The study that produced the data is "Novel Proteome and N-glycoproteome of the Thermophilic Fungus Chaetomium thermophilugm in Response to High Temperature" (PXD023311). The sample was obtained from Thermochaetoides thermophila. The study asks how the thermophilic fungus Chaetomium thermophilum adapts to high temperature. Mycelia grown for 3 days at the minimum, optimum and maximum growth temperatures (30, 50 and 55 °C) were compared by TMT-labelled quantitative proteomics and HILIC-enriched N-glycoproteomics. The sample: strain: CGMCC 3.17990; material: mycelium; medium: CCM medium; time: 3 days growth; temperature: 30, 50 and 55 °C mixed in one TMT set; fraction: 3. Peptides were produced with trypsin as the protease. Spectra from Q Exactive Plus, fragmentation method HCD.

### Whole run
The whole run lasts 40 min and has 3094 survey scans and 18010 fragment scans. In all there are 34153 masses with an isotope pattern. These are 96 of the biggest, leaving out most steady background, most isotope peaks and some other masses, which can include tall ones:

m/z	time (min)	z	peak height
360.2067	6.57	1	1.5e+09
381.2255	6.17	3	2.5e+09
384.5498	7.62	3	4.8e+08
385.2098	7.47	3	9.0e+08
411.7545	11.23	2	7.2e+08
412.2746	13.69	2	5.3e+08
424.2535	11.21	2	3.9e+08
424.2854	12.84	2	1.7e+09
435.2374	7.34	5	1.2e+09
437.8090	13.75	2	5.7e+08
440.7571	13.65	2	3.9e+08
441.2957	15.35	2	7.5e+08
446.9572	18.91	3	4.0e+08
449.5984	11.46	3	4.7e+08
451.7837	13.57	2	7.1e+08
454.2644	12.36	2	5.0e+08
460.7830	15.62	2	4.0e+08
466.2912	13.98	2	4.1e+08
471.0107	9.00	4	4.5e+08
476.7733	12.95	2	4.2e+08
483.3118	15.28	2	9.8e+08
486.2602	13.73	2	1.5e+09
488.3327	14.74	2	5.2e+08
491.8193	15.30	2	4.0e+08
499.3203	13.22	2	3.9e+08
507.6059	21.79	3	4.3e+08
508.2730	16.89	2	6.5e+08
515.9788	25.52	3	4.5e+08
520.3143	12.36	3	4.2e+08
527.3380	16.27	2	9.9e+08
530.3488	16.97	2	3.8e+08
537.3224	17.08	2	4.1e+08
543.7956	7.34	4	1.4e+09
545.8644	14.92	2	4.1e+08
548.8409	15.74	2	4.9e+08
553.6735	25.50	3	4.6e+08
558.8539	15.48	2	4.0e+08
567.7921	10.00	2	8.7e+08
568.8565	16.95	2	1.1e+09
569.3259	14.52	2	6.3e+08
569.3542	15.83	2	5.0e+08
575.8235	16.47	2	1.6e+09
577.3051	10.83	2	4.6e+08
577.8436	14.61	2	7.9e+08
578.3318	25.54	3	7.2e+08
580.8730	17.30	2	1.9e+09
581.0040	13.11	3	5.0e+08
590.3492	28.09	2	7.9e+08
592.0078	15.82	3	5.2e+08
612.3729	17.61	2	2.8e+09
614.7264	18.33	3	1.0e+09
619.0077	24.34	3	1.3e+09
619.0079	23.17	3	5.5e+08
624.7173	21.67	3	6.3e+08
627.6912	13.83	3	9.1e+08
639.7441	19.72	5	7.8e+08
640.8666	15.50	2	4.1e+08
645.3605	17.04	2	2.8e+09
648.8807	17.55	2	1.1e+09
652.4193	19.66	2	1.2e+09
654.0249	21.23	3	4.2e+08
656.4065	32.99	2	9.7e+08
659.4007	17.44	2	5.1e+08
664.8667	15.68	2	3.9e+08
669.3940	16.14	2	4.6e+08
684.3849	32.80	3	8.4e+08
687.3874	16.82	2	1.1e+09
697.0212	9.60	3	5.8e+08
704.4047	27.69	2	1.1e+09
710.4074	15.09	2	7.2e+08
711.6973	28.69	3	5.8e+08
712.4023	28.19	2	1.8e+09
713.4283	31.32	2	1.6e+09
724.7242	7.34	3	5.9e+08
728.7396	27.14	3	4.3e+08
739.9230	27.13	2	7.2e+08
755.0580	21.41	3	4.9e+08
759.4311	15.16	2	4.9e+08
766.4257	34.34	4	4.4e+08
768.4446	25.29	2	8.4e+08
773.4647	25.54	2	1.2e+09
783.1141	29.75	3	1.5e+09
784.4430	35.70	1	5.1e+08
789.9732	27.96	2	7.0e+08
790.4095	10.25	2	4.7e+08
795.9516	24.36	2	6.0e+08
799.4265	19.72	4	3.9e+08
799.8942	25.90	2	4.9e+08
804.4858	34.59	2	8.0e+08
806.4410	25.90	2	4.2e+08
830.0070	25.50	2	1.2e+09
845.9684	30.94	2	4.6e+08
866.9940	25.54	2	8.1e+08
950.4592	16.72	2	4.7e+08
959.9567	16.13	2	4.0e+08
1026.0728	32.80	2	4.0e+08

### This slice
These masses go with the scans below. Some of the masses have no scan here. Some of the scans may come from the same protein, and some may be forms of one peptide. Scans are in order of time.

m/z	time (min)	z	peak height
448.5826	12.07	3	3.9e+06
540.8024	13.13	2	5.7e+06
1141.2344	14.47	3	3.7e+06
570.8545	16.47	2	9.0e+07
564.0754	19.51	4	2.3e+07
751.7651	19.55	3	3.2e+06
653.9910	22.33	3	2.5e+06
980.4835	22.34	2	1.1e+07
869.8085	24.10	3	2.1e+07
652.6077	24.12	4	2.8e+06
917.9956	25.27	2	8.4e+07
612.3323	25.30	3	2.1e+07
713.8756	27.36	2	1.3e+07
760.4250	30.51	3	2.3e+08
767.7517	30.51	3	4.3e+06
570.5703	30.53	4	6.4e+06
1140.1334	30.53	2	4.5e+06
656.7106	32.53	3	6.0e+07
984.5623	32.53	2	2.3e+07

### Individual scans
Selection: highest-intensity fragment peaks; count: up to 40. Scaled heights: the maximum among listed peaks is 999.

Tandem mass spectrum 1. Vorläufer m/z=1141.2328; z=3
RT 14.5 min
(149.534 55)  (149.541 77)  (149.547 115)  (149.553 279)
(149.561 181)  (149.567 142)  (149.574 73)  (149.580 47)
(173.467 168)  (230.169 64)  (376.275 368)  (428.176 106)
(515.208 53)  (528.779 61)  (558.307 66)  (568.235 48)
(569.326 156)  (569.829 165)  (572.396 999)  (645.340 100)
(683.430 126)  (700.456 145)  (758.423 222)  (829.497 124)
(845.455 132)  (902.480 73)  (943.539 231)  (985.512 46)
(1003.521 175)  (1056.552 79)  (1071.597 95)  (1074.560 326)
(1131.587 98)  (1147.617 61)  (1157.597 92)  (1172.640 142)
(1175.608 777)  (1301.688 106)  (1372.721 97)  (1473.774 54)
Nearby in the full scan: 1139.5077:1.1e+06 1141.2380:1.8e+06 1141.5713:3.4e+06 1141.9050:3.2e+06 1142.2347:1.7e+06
Matched peaks:
- 376.275: y1 +K[TMT6plex]
- 572.396: y3 +PV
- 700.456: y4 +Q
- 829.497: y5 +E
- 943.539: y6 +N
- 1071.597: y7 +Q
- 1172.640: y8 +T
- 1301.688: y9 +E
- 1372.721: y10 +A
- 1473.774: y11 +T
- 558.307: b3 +[TMT6plex]-AQE
- 645.340: b4 +S
- 758.423: b5 +I
- 845.455: b6 +S
- 902.480: b7 +G
- 1003.521: b8 +T
- 1074.560: b9 +A
- 1175.608: b10 +T
- 683.430: y4-NH3
- 985.512: b8-H2O
- 1056.552: b9-H2O
- 1157.597: b10-H2O
- 1147.617: a10
- 428.176: internal PTND
- 515.208: internal PTNDS
- 230.169: cleaved tag
ID: [TMT6plex]-AQESISGTATPTNDSASTTAETQNEQPVK[TMT6plex] [very high]

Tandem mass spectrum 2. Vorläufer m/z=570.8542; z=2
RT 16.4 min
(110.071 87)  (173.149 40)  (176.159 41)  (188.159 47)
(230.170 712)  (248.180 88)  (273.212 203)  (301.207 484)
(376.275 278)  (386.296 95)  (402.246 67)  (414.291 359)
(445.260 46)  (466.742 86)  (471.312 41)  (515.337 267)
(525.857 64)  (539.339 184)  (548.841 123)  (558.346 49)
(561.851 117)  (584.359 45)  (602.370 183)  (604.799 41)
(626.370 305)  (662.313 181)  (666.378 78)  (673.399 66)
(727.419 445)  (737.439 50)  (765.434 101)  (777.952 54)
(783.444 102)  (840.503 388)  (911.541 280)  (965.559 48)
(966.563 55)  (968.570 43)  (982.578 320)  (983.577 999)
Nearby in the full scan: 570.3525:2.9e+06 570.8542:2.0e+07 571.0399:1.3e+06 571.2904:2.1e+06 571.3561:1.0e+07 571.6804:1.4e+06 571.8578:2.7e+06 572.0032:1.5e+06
Matched peaks: no assignments
ID: no reliable match

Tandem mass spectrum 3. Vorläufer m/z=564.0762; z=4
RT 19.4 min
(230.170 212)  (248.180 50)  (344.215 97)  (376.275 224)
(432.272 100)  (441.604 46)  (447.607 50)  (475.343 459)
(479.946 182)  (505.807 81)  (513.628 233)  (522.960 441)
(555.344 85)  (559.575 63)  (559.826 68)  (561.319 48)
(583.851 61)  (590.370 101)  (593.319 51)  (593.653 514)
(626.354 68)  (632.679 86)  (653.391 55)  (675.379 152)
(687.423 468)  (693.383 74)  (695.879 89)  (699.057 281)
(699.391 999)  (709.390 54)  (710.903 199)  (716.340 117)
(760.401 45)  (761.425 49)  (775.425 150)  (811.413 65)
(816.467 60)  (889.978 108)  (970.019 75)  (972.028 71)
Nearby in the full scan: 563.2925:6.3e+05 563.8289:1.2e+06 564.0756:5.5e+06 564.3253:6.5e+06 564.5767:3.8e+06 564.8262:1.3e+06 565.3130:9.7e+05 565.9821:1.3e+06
Matched peaks:
- 376.275: y1 +K[TMT6plex]
- 475.343: y2 +V
- 590.370: y3 +D
- 687.423: y4 +P
- 344.215: y4^2+
- 816.467: y5 +E
- 695.879: y10^2+
- 760.401: y11^2+ +E
- 626.354: y12^3+ +K[TMT6plex]
- 432.272: b3^2+ +[TMT6plex]-FK[TMT6plex]E
- 505.807: b4^2+ +F
- 555.344: b5^2+ +V
- 583.851: b6^2+ +G
- 441.604: b7^3+ +R
- 479.946: b8^3+ +D
- 522.960: b9^3+ +E
- 889.978: b11^2+ +PD
- 593.653: b11^3+
- 653.391: b7-NH3^2+
- 710.903: b8-NH3^2+
- 775.425: b9-NH3^2+
- 559.575: parent-H2O^4+
- 230.170: cleaved tag
- 559.826: parent-H2O^4+ iso1
ID: [TMT6plex]-FK[TMT6plex]EFVGRDEPDVK[TMT6plex] [very high]

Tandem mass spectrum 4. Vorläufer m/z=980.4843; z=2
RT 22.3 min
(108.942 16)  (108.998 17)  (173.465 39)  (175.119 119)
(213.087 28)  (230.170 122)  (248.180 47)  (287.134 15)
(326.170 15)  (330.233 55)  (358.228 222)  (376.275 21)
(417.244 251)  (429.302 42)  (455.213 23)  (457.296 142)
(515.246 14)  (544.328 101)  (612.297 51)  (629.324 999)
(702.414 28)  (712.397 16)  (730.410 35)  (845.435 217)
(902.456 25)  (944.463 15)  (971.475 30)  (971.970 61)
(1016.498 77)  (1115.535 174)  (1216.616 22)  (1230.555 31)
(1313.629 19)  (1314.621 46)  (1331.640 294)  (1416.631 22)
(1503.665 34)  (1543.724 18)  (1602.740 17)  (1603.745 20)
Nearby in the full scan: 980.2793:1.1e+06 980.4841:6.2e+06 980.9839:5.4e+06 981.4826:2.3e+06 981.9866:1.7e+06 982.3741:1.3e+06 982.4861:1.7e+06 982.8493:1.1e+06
Matched peaks:
- 175.119: y1 +R
- 417.244: y3 +LE
- 629.324: y5 +PD
- 944.463: y8 +VTD
- 1115.535: y10 +GN
- 1230.555: y11 +D
- 1416.631: y12 +W
- 1503.665: y13 +S
- 1602.740: y14 +V
- 358.228: b1 +[TMT6plex]-Q
- 457.296: b2 +V
- 544.328: b3 +S
- 730.410: b4 +W
- 845.435: b5 +D
- 902.456: b6 +G
- 1016.498: b7 +N
- 1216.616: b9 +VT
- 1331.640: b10 +D
- 1543.724: b12 +PD
- 287.134: y2-NH3
- 515.246: y4-NH3
- 612.297: y5-NH3
- 712.397: b4-H2O
- 1313.629: b10-H2O
- 1314.621: b10-NH3
- 330.233: a1
- 429.302: a2
- 702.414: a4
- 971.475: parent-H2O^2+
- 971.970: parent-NH3^2+
- 213.087: internal DP
- 326.170: internal PDL
- 455.213: internal PDLE
- 230.170: cleaved tag
- 1603.745: y14 iso1
ID: [TMT6plex]-QVSWDGNVTDPDLER [very high]

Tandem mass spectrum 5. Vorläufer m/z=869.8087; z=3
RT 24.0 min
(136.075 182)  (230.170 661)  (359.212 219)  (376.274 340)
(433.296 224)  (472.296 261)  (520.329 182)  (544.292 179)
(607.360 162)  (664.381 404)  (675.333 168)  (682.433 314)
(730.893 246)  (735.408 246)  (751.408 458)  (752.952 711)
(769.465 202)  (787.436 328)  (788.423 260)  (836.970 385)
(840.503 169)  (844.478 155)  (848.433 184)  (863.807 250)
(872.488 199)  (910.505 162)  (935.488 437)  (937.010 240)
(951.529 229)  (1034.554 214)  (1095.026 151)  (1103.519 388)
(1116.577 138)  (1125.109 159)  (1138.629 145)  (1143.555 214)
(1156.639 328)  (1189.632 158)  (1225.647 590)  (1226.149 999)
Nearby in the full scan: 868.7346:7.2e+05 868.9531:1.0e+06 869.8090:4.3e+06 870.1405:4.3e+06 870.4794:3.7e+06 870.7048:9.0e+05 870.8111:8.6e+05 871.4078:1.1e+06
Matched peaks:
- 376.274: y1 +K[TMT6plex]
- 735.408: y4 +TEE
- 935.488: y6 +AE
- 1034.554: y7 +V
- 752.952: y9^2+ +K[TMT6plex]L
- 910.505: y12^2+ +AED
- 1125.109: y16^2+
- 359.212: b1 +[TMT6plex]-E
- 544.292: b3 +GQ
- 675.333: b4 +M
- 788.423: b5 +I
- 1103.519: b8 +AED
- 730.893: b9^2+ +K[TMT6plex]
- 787.436: b10^2+ +L
- 836.970: b11^2+ +V
- 872.488: b12^2+ +A
- 937.010: b13^2+ +E
- 1116.577: b16^2+ +TEE
- 863.807: parent-H2O^3+
- 230.170: cleaved tag
ID: [TMT6plex]-EGQMIAEDK[TMT6plex]LVAETEEK[TMT6plex] [very high]

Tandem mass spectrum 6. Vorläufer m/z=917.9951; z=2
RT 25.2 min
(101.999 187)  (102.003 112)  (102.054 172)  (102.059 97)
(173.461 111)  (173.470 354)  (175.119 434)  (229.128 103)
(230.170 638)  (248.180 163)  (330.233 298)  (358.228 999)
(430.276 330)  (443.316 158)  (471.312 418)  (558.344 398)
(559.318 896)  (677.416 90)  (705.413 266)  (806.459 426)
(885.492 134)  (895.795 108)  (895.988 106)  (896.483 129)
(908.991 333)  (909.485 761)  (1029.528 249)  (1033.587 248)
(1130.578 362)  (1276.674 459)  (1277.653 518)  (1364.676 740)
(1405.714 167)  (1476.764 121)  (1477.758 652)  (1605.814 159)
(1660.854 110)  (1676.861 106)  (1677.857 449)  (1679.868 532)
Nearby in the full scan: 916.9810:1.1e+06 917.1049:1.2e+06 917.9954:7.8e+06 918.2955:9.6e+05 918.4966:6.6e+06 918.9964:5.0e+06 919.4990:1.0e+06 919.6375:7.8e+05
Matched peaks:
- 175.119: y1 +R
- 430.276: y4 +AIA
- 559.318: y5 +E
- 1029.528: y9
- 1130.578: y10 +T
- 1277.653: y11 +F
- 1364.676: y12 +S
- 1477.758: y13 +L
- 358.228: b1 +[TMT6plex]-Q
- 471.312: b2 +L
- 558.344: b3 +S
- 705.413: b4 +F
- 806.459: b5 +T
- 1033.587: b7 +LN
- 1276.674: b9 +QD
- 1405.714: b10 +E
- 229.128: y2-NH3
- 330.233: a1
- 443.316: a2
- 677.416: a4
- 908.991: parent-H2O^2+
- 909.485: parent-NH3^2+
- 102.054: E immonium
- 230.170: cleaved tag
ID: [TMT6plex]-QLSFTLNQDEAIAR [very high]

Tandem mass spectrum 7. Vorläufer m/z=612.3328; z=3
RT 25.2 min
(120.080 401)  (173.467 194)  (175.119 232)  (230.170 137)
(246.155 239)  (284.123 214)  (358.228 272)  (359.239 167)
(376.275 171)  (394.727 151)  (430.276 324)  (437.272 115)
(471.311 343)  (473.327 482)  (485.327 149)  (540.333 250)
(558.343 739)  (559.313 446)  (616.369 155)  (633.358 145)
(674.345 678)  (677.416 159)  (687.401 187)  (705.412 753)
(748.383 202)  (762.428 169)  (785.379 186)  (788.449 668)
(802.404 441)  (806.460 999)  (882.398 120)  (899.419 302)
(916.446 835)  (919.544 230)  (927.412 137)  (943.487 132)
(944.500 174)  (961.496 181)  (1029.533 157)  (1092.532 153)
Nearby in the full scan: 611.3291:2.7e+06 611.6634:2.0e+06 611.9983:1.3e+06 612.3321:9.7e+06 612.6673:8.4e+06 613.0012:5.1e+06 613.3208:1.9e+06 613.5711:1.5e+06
The same neutral mass as scan 6, in a different charge state and at about the same time. Recurring here: scan 6's b2, b3, b4, b5, y1, y4, y5 and y9.
Matched peaks:
- 175.119: y1 +R
- 246.155: y2 +A
- 359.239: y3 +I
- 430.276: y4 +A
- 559.313: y5 +E
- 674.345: y6 +D
- 802.404: y7 +Q
- 916.446: y8 +N
- 1029.533: y9 +L
- 358.228: b1 +[TMT6plex]-Q
- 471.311: b2 +L
- 558.343: b3 +S
- 705.412: b4 +F
- 806.460: b5 +T
- 919.544: b6 +L
- 785.379: y7-NH3
- 899.419: y8-NH3
- 540.333: b3-H2O
- 687.401: b4-H2O
- 788.449: b5-H2O
- 677.416: a4
- 120.080: F immonium
- 230.170: cleaved tag
ID: [TMT6plex]-QLSFTLNQDEAIAR [very high]

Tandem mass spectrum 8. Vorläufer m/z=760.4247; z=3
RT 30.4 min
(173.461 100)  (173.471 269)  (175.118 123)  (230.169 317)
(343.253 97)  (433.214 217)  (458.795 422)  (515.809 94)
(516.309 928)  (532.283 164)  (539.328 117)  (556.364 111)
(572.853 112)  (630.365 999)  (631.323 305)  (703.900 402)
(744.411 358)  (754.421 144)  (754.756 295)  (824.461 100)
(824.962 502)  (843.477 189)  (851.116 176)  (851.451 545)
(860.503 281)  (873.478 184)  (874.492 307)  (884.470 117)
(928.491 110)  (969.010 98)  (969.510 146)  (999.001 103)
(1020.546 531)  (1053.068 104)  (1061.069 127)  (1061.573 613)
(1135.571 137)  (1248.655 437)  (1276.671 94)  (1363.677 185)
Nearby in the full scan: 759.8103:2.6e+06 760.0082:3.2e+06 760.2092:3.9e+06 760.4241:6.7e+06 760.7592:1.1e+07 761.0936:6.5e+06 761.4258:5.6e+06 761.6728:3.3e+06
Matched peaks:
- 175.118: y1 +R
- 433.214: y5
- 532.283: y6 +V
- 873.478: y9 +IEV
- 1020.546: y10 +F
- 1135.571: y11 +D
- 1248.655: y12 +I
- 1363.677: y13 +D
- 969.010: y16^2+ +TK[TMT6plex]D
- 343.253: b1 +[TMT6plex]-L
- 458.795: b4^2+ +TK[TMT6plex]D
- 516.309: b5^2+ +D
- 572.853: b6^2+ +I
- 630.365: b7^2+ +D
- 703.900: b8^2+ +F
- 824.962: b10^2+ +IE
- 874.492: b11^2+ +V
- 1053.068: b16^2+
- 754.421: parent-H2O^3+
- 754.756: parent-NH3^3+
- 230.169: cleaved tag
- 969.510: y16^2+ iso1
ID: [TMT6plex]-LTK[TMT6plex]DDIDFIEVVGGGSR [very high]

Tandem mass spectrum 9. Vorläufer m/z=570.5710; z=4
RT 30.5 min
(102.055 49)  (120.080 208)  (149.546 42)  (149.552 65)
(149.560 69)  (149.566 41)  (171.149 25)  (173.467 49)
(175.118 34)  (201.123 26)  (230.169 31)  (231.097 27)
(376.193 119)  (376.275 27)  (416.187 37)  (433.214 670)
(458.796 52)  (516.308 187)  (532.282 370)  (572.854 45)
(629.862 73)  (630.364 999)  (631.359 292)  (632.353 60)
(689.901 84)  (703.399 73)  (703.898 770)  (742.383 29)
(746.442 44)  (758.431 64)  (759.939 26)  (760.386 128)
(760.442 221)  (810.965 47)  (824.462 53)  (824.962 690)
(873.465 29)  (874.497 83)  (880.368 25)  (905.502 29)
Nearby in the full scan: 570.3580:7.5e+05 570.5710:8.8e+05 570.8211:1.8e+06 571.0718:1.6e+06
The same neutral mass as scan 8, in a different charge state and at about the same time. The peaks in common include scan 8's b6^2+, b7^2+, b8^2+, b10^2+, b11^2+, y1, y5 and y6.
Matched peaks:
- 175.118: y1 +R
- 376.193: y4 +GGS
- 433.214: y5 +G
- 532.282: y6 +V
- 760.386: y8 +EV
- 458.796: b4^2+
- 516.308: b5^2+ +D
- 572.854: b6^2+ +I
- 630.364: b7^2+ +D
- 703.898: b8^2+ +F
- 760.442: b9^2+ +I
- 824.962: b10^2+ +E
- 874.497: b11^2+ +V
- 416.187: y5-NH3
- 742.383: y8-H2O
- 102.055: E immonium
- 120.080: F immonium
- 230.169: cleaved tag
ID: [TMT6plex]-LTK[TMT6plex]DDIDFIEVVGGGSR [very high]

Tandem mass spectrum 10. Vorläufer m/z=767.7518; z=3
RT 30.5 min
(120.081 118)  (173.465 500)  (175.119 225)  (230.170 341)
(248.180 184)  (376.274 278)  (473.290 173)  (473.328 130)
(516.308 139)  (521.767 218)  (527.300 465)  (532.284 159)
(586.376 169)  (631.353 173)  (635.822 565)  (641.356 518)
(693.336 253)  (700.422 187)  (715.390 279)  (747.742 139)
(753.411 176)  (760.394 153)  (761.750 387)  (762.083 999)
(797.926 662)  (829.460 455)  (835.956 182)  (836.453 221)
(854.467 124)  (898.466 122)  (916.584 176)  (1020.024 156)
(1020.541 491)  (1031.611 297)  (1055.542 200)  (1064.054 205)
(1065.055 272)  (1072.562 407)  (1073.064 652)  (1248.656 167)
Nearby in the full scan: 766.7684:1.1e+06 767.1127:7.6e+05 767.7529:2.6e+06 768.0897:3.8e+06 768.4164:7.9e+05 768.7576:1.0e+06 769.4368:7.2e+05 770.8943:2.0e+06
Matched peaks:
- 175.119: y1 +R
- 532.284: y6
- 631.353: y7 +V
- 760.394: y8 +E
- 1020.541: y10 +FI
- 635.822: y12^2+ +ID[Cation:Na]
- 693.336: y13^2+ +D
- 916.584: b4
- 1031.611: b5 +D
- 516.308: b5^2+
- 641.356: b7^2+ +ID[Cation:Na]
- 835.956: b10^2+ +FIE
- 761.750: parent-H2O^3+
- 762.083: parent-NH3^3+
- 473.290: internal K[TMT6plex]D
- 120.081: F immonium
- 230.170: cleaved tag
- 836.453: b10^2+ iso1
ID: [TMT6plex]-LTK[TMT6plex]DDIDFIEVVGGGSR plus a sodium ion in place of a proton (+21.982 Da), site not determined [low]

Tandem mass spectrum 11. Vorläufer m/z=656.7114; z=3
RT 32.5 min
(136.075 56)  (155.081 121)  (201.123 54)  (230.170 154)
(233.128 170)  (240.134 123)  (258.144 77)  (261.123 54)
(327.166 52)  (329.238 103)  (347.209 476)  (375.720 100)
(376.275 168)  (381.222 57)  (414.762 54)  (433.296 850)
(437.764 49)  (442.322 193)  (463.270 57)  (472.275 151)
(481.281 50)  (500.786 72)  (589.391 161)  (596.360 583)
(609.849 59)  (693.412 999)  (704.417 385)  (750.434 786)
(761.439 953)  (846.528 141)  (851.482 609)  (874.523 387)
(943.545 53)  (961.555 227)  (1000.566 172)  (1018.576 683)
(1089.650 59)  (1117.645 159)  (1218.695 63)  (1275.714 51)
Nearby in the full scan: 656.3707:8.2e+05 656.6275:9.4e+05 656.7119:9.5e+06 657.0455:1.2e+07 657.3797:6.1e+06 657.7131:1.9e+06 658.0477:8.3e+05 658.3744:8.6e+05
Matched peaks:
- 376.275: y1 +K[TMT6plex]
- 433.296: y2 +G
- 596.360: y3 +Y
- 693.412: y4 +P
- 347.209: y4^2+
- 750.434: y5 +G
- 375.720: y5^2+
- 851.482: y6 +T
- 329.238: b1 +[TMT6plex]-V
- 442.322: b2 +L
- 589.391: b3 +F
- 704.417: b4 +D
- 761.439: b5 +G
- 874.523: b6 +L
- 961.555: b7 +S
- 1018.576: b8 +G
- 1117.645: b9 +V
- 1218.695: b10 +T
- 1275.714: b11 +G
- 943.545: b7-H2O
- 1000.566: b8-H2O
- 846.528: a6
- 1089.650: a9
- 155.081: internal GP
- 201.123: internal LS
- 233.128: internal PY-CO
- 240.134: internal GLS-H2O
- 258.144: internal GLS
- 261.123: internal PY
- 136.075: Y immonium
- 230.170: cleaved tag
ID: [TMT6plex]-VLFDGLSGVTGPYGK[TMT6plex] [very high]

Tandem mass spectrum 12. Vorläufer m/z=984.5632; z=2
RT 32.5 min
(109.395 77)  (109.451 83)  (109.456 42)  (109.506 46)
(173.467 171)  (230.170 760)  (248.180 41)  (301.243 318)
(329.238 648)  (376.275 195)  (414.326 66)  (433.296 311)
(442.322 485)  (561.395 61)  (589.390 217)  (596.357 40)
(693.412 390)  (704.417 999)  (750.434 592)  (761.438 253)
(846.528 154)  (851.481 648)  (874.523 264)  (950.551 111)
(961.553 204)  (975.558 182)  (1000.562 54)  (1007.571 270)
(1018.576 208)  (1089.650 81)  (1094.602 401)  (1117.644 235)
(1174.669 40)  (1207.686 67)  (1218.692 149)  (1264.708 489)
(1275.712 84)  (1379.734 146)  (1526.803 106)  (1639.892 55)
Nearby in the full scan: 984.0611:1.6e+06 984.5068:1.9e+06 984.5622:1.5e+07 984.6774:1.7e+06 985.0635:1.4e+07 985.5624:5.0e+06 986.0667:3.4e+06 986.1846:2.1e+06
Same neutral mass as scan 11, in a different charge state and at about the same time. Shared peaks include scan 11's b10, b11, y1, y2, y3, y4, y5 and y6.
Matched peaks:
- 376.275: y1 +K[TMT6plex]
- 433.296: y2 +G
- 596.357: y3 +Y
- 693.412: y4 +P
- 750.434: y5 +G
- 851.481: y6 +T
- 950.551: y7 +V
- 1007.571: y8 +G
- 1094.602: y9 +S
- 1207.686: y10 +L
- 1264.708: y11 +G
- 1379.734: y12 +D
- 1526.803: y13 +F
- 1639.892: y14 +L
- 329.238: b1 +[TMT6plex]-V
- 442.322: b2 +L
- 589.390: b3 +F
- 704.417: b4 +D
- 761.438: b5 +G
- 874.523: b6 +L
- 961.553: b7 +S
- 1018.576: b8 +G
- 1117.644: b9 +V
- 1218.692: b10 +T
- 1275.712: b11 +G
- 1000.562: b8-H2O
- 301.243: a1
- 414.326: a2
- 561.395: a3
- 846.528: a6
- 1089.650: a9
- 975.558: parent-H2O^2+
- 230.170: cleaved tag
ID: [TMT6plex]-VLFDGLSGVTGPYGK[TMT6plex] [very high]

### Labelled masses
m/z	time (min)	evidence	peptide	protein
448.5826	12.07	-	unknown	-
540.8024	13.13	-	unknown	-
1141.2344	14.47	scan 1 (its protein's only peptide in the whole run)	[TMT6plex]-AQESISGTATPTNDSASTTAETQNEQPVK[TMT6plex]	non-specific serine/threonine protein kinase (G0S6P6) (rests on one peptide)
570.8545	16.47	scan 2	unknown	-
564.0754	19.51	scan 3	[TMT6plex]-FK[TMT6plex]EFVGRDEPDVK[TMT6plex]	Phosphoglucomutase (G0S0K2)
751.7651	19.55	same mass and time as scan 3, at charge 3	[TMT6plex]-FK[TMT6plex]EFVGRDEPDVK[TMT6plex]	Phosphoglucomutase (G0S0K2)
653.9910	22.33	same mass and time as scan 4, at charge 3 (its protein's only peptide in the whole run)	[TMT6plex]-QVSWDGNVTDPDLER	Uncharacterized protein (G0SA80) (rests on one peptide)
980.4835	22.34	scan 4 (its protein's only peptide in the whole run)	[TMT6plex]-QVSWDGNVTDPDLER	Uncharacterized protein (G0SA80) (rests on one peptide)
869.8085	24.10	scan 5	[TMT6plex]-EGQMIAEDK[TMT6plex]LVAETEEK[TMT6plex]	Uncharacterized protein (G0S8H3)
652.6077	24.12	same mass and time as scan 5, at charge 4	[TMT6plex]-EGQMIAEDK[TMT6plex]LVAETEEK[TMT6plex]	Uncharacterized protein (G0S8H3)
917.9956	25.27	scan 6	[TMT6plex]-QLSFTLNQDEAIAR	Uncharacterized protein (G0S8H3)
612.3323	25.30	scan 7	[TMT6plex]-QLSFTLNQDEAIAR	Uncharacterized protein (G0S8H3)
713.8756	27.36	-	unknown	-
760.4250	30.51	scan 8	[TMT6plex]-LTK[TMT6plex]DDIDFIEVVGGGSR	Uncharacterized protein (G0S8H3)
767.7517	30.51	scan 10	[TMT6plex]-LTK[TMT6plex]DDIDFIEVVGGGSR with a sodium ion in place of a proton (+21.982 Da); the site is not settled (only a guess)	Uncharacterized protein (G0S8H3), if the peptide is right
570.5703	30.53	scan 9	[TMT6plex]-LTK[TMT6plex]DDIDFIEVVGGGSR	Uncharacterized protein (G0S8H3)
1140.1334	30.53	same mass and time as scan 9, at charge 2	[TMT6plex]-LTK[TMT6plex]DDIDFIEVVGGGSR	Uncharacterized protein (G0S8H3)
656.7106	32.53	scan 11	[TMT6plex]-VLFDGLSGVTGPYGK[TMT6plex]	Phosphoglucomutase (G0S0K2)
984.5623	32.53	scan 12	[TMT6plex]-VLFDGLSGVTGPYGK[TMT6plex]	Phosphoglucomutase (G0S0K2)

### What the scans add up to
- Scans 3, 11 and 12: 2 peptides of Phosphoglucomutase (CTHT_0010310, G0S0K2, Chaetomium thermophilum). These scans cover residues 211-225 and 541-553 of its 554 residues.
- Scans 5, 6, 7, 8 and 9: 3 peptides of Uncharacterized protein (CTHT_0029880, G0S8H3, Chaetomium thermophilum). These scans cover residues 328-344, 359-372 and 581-597 of its 757 residues. Scan 10 may belong here too.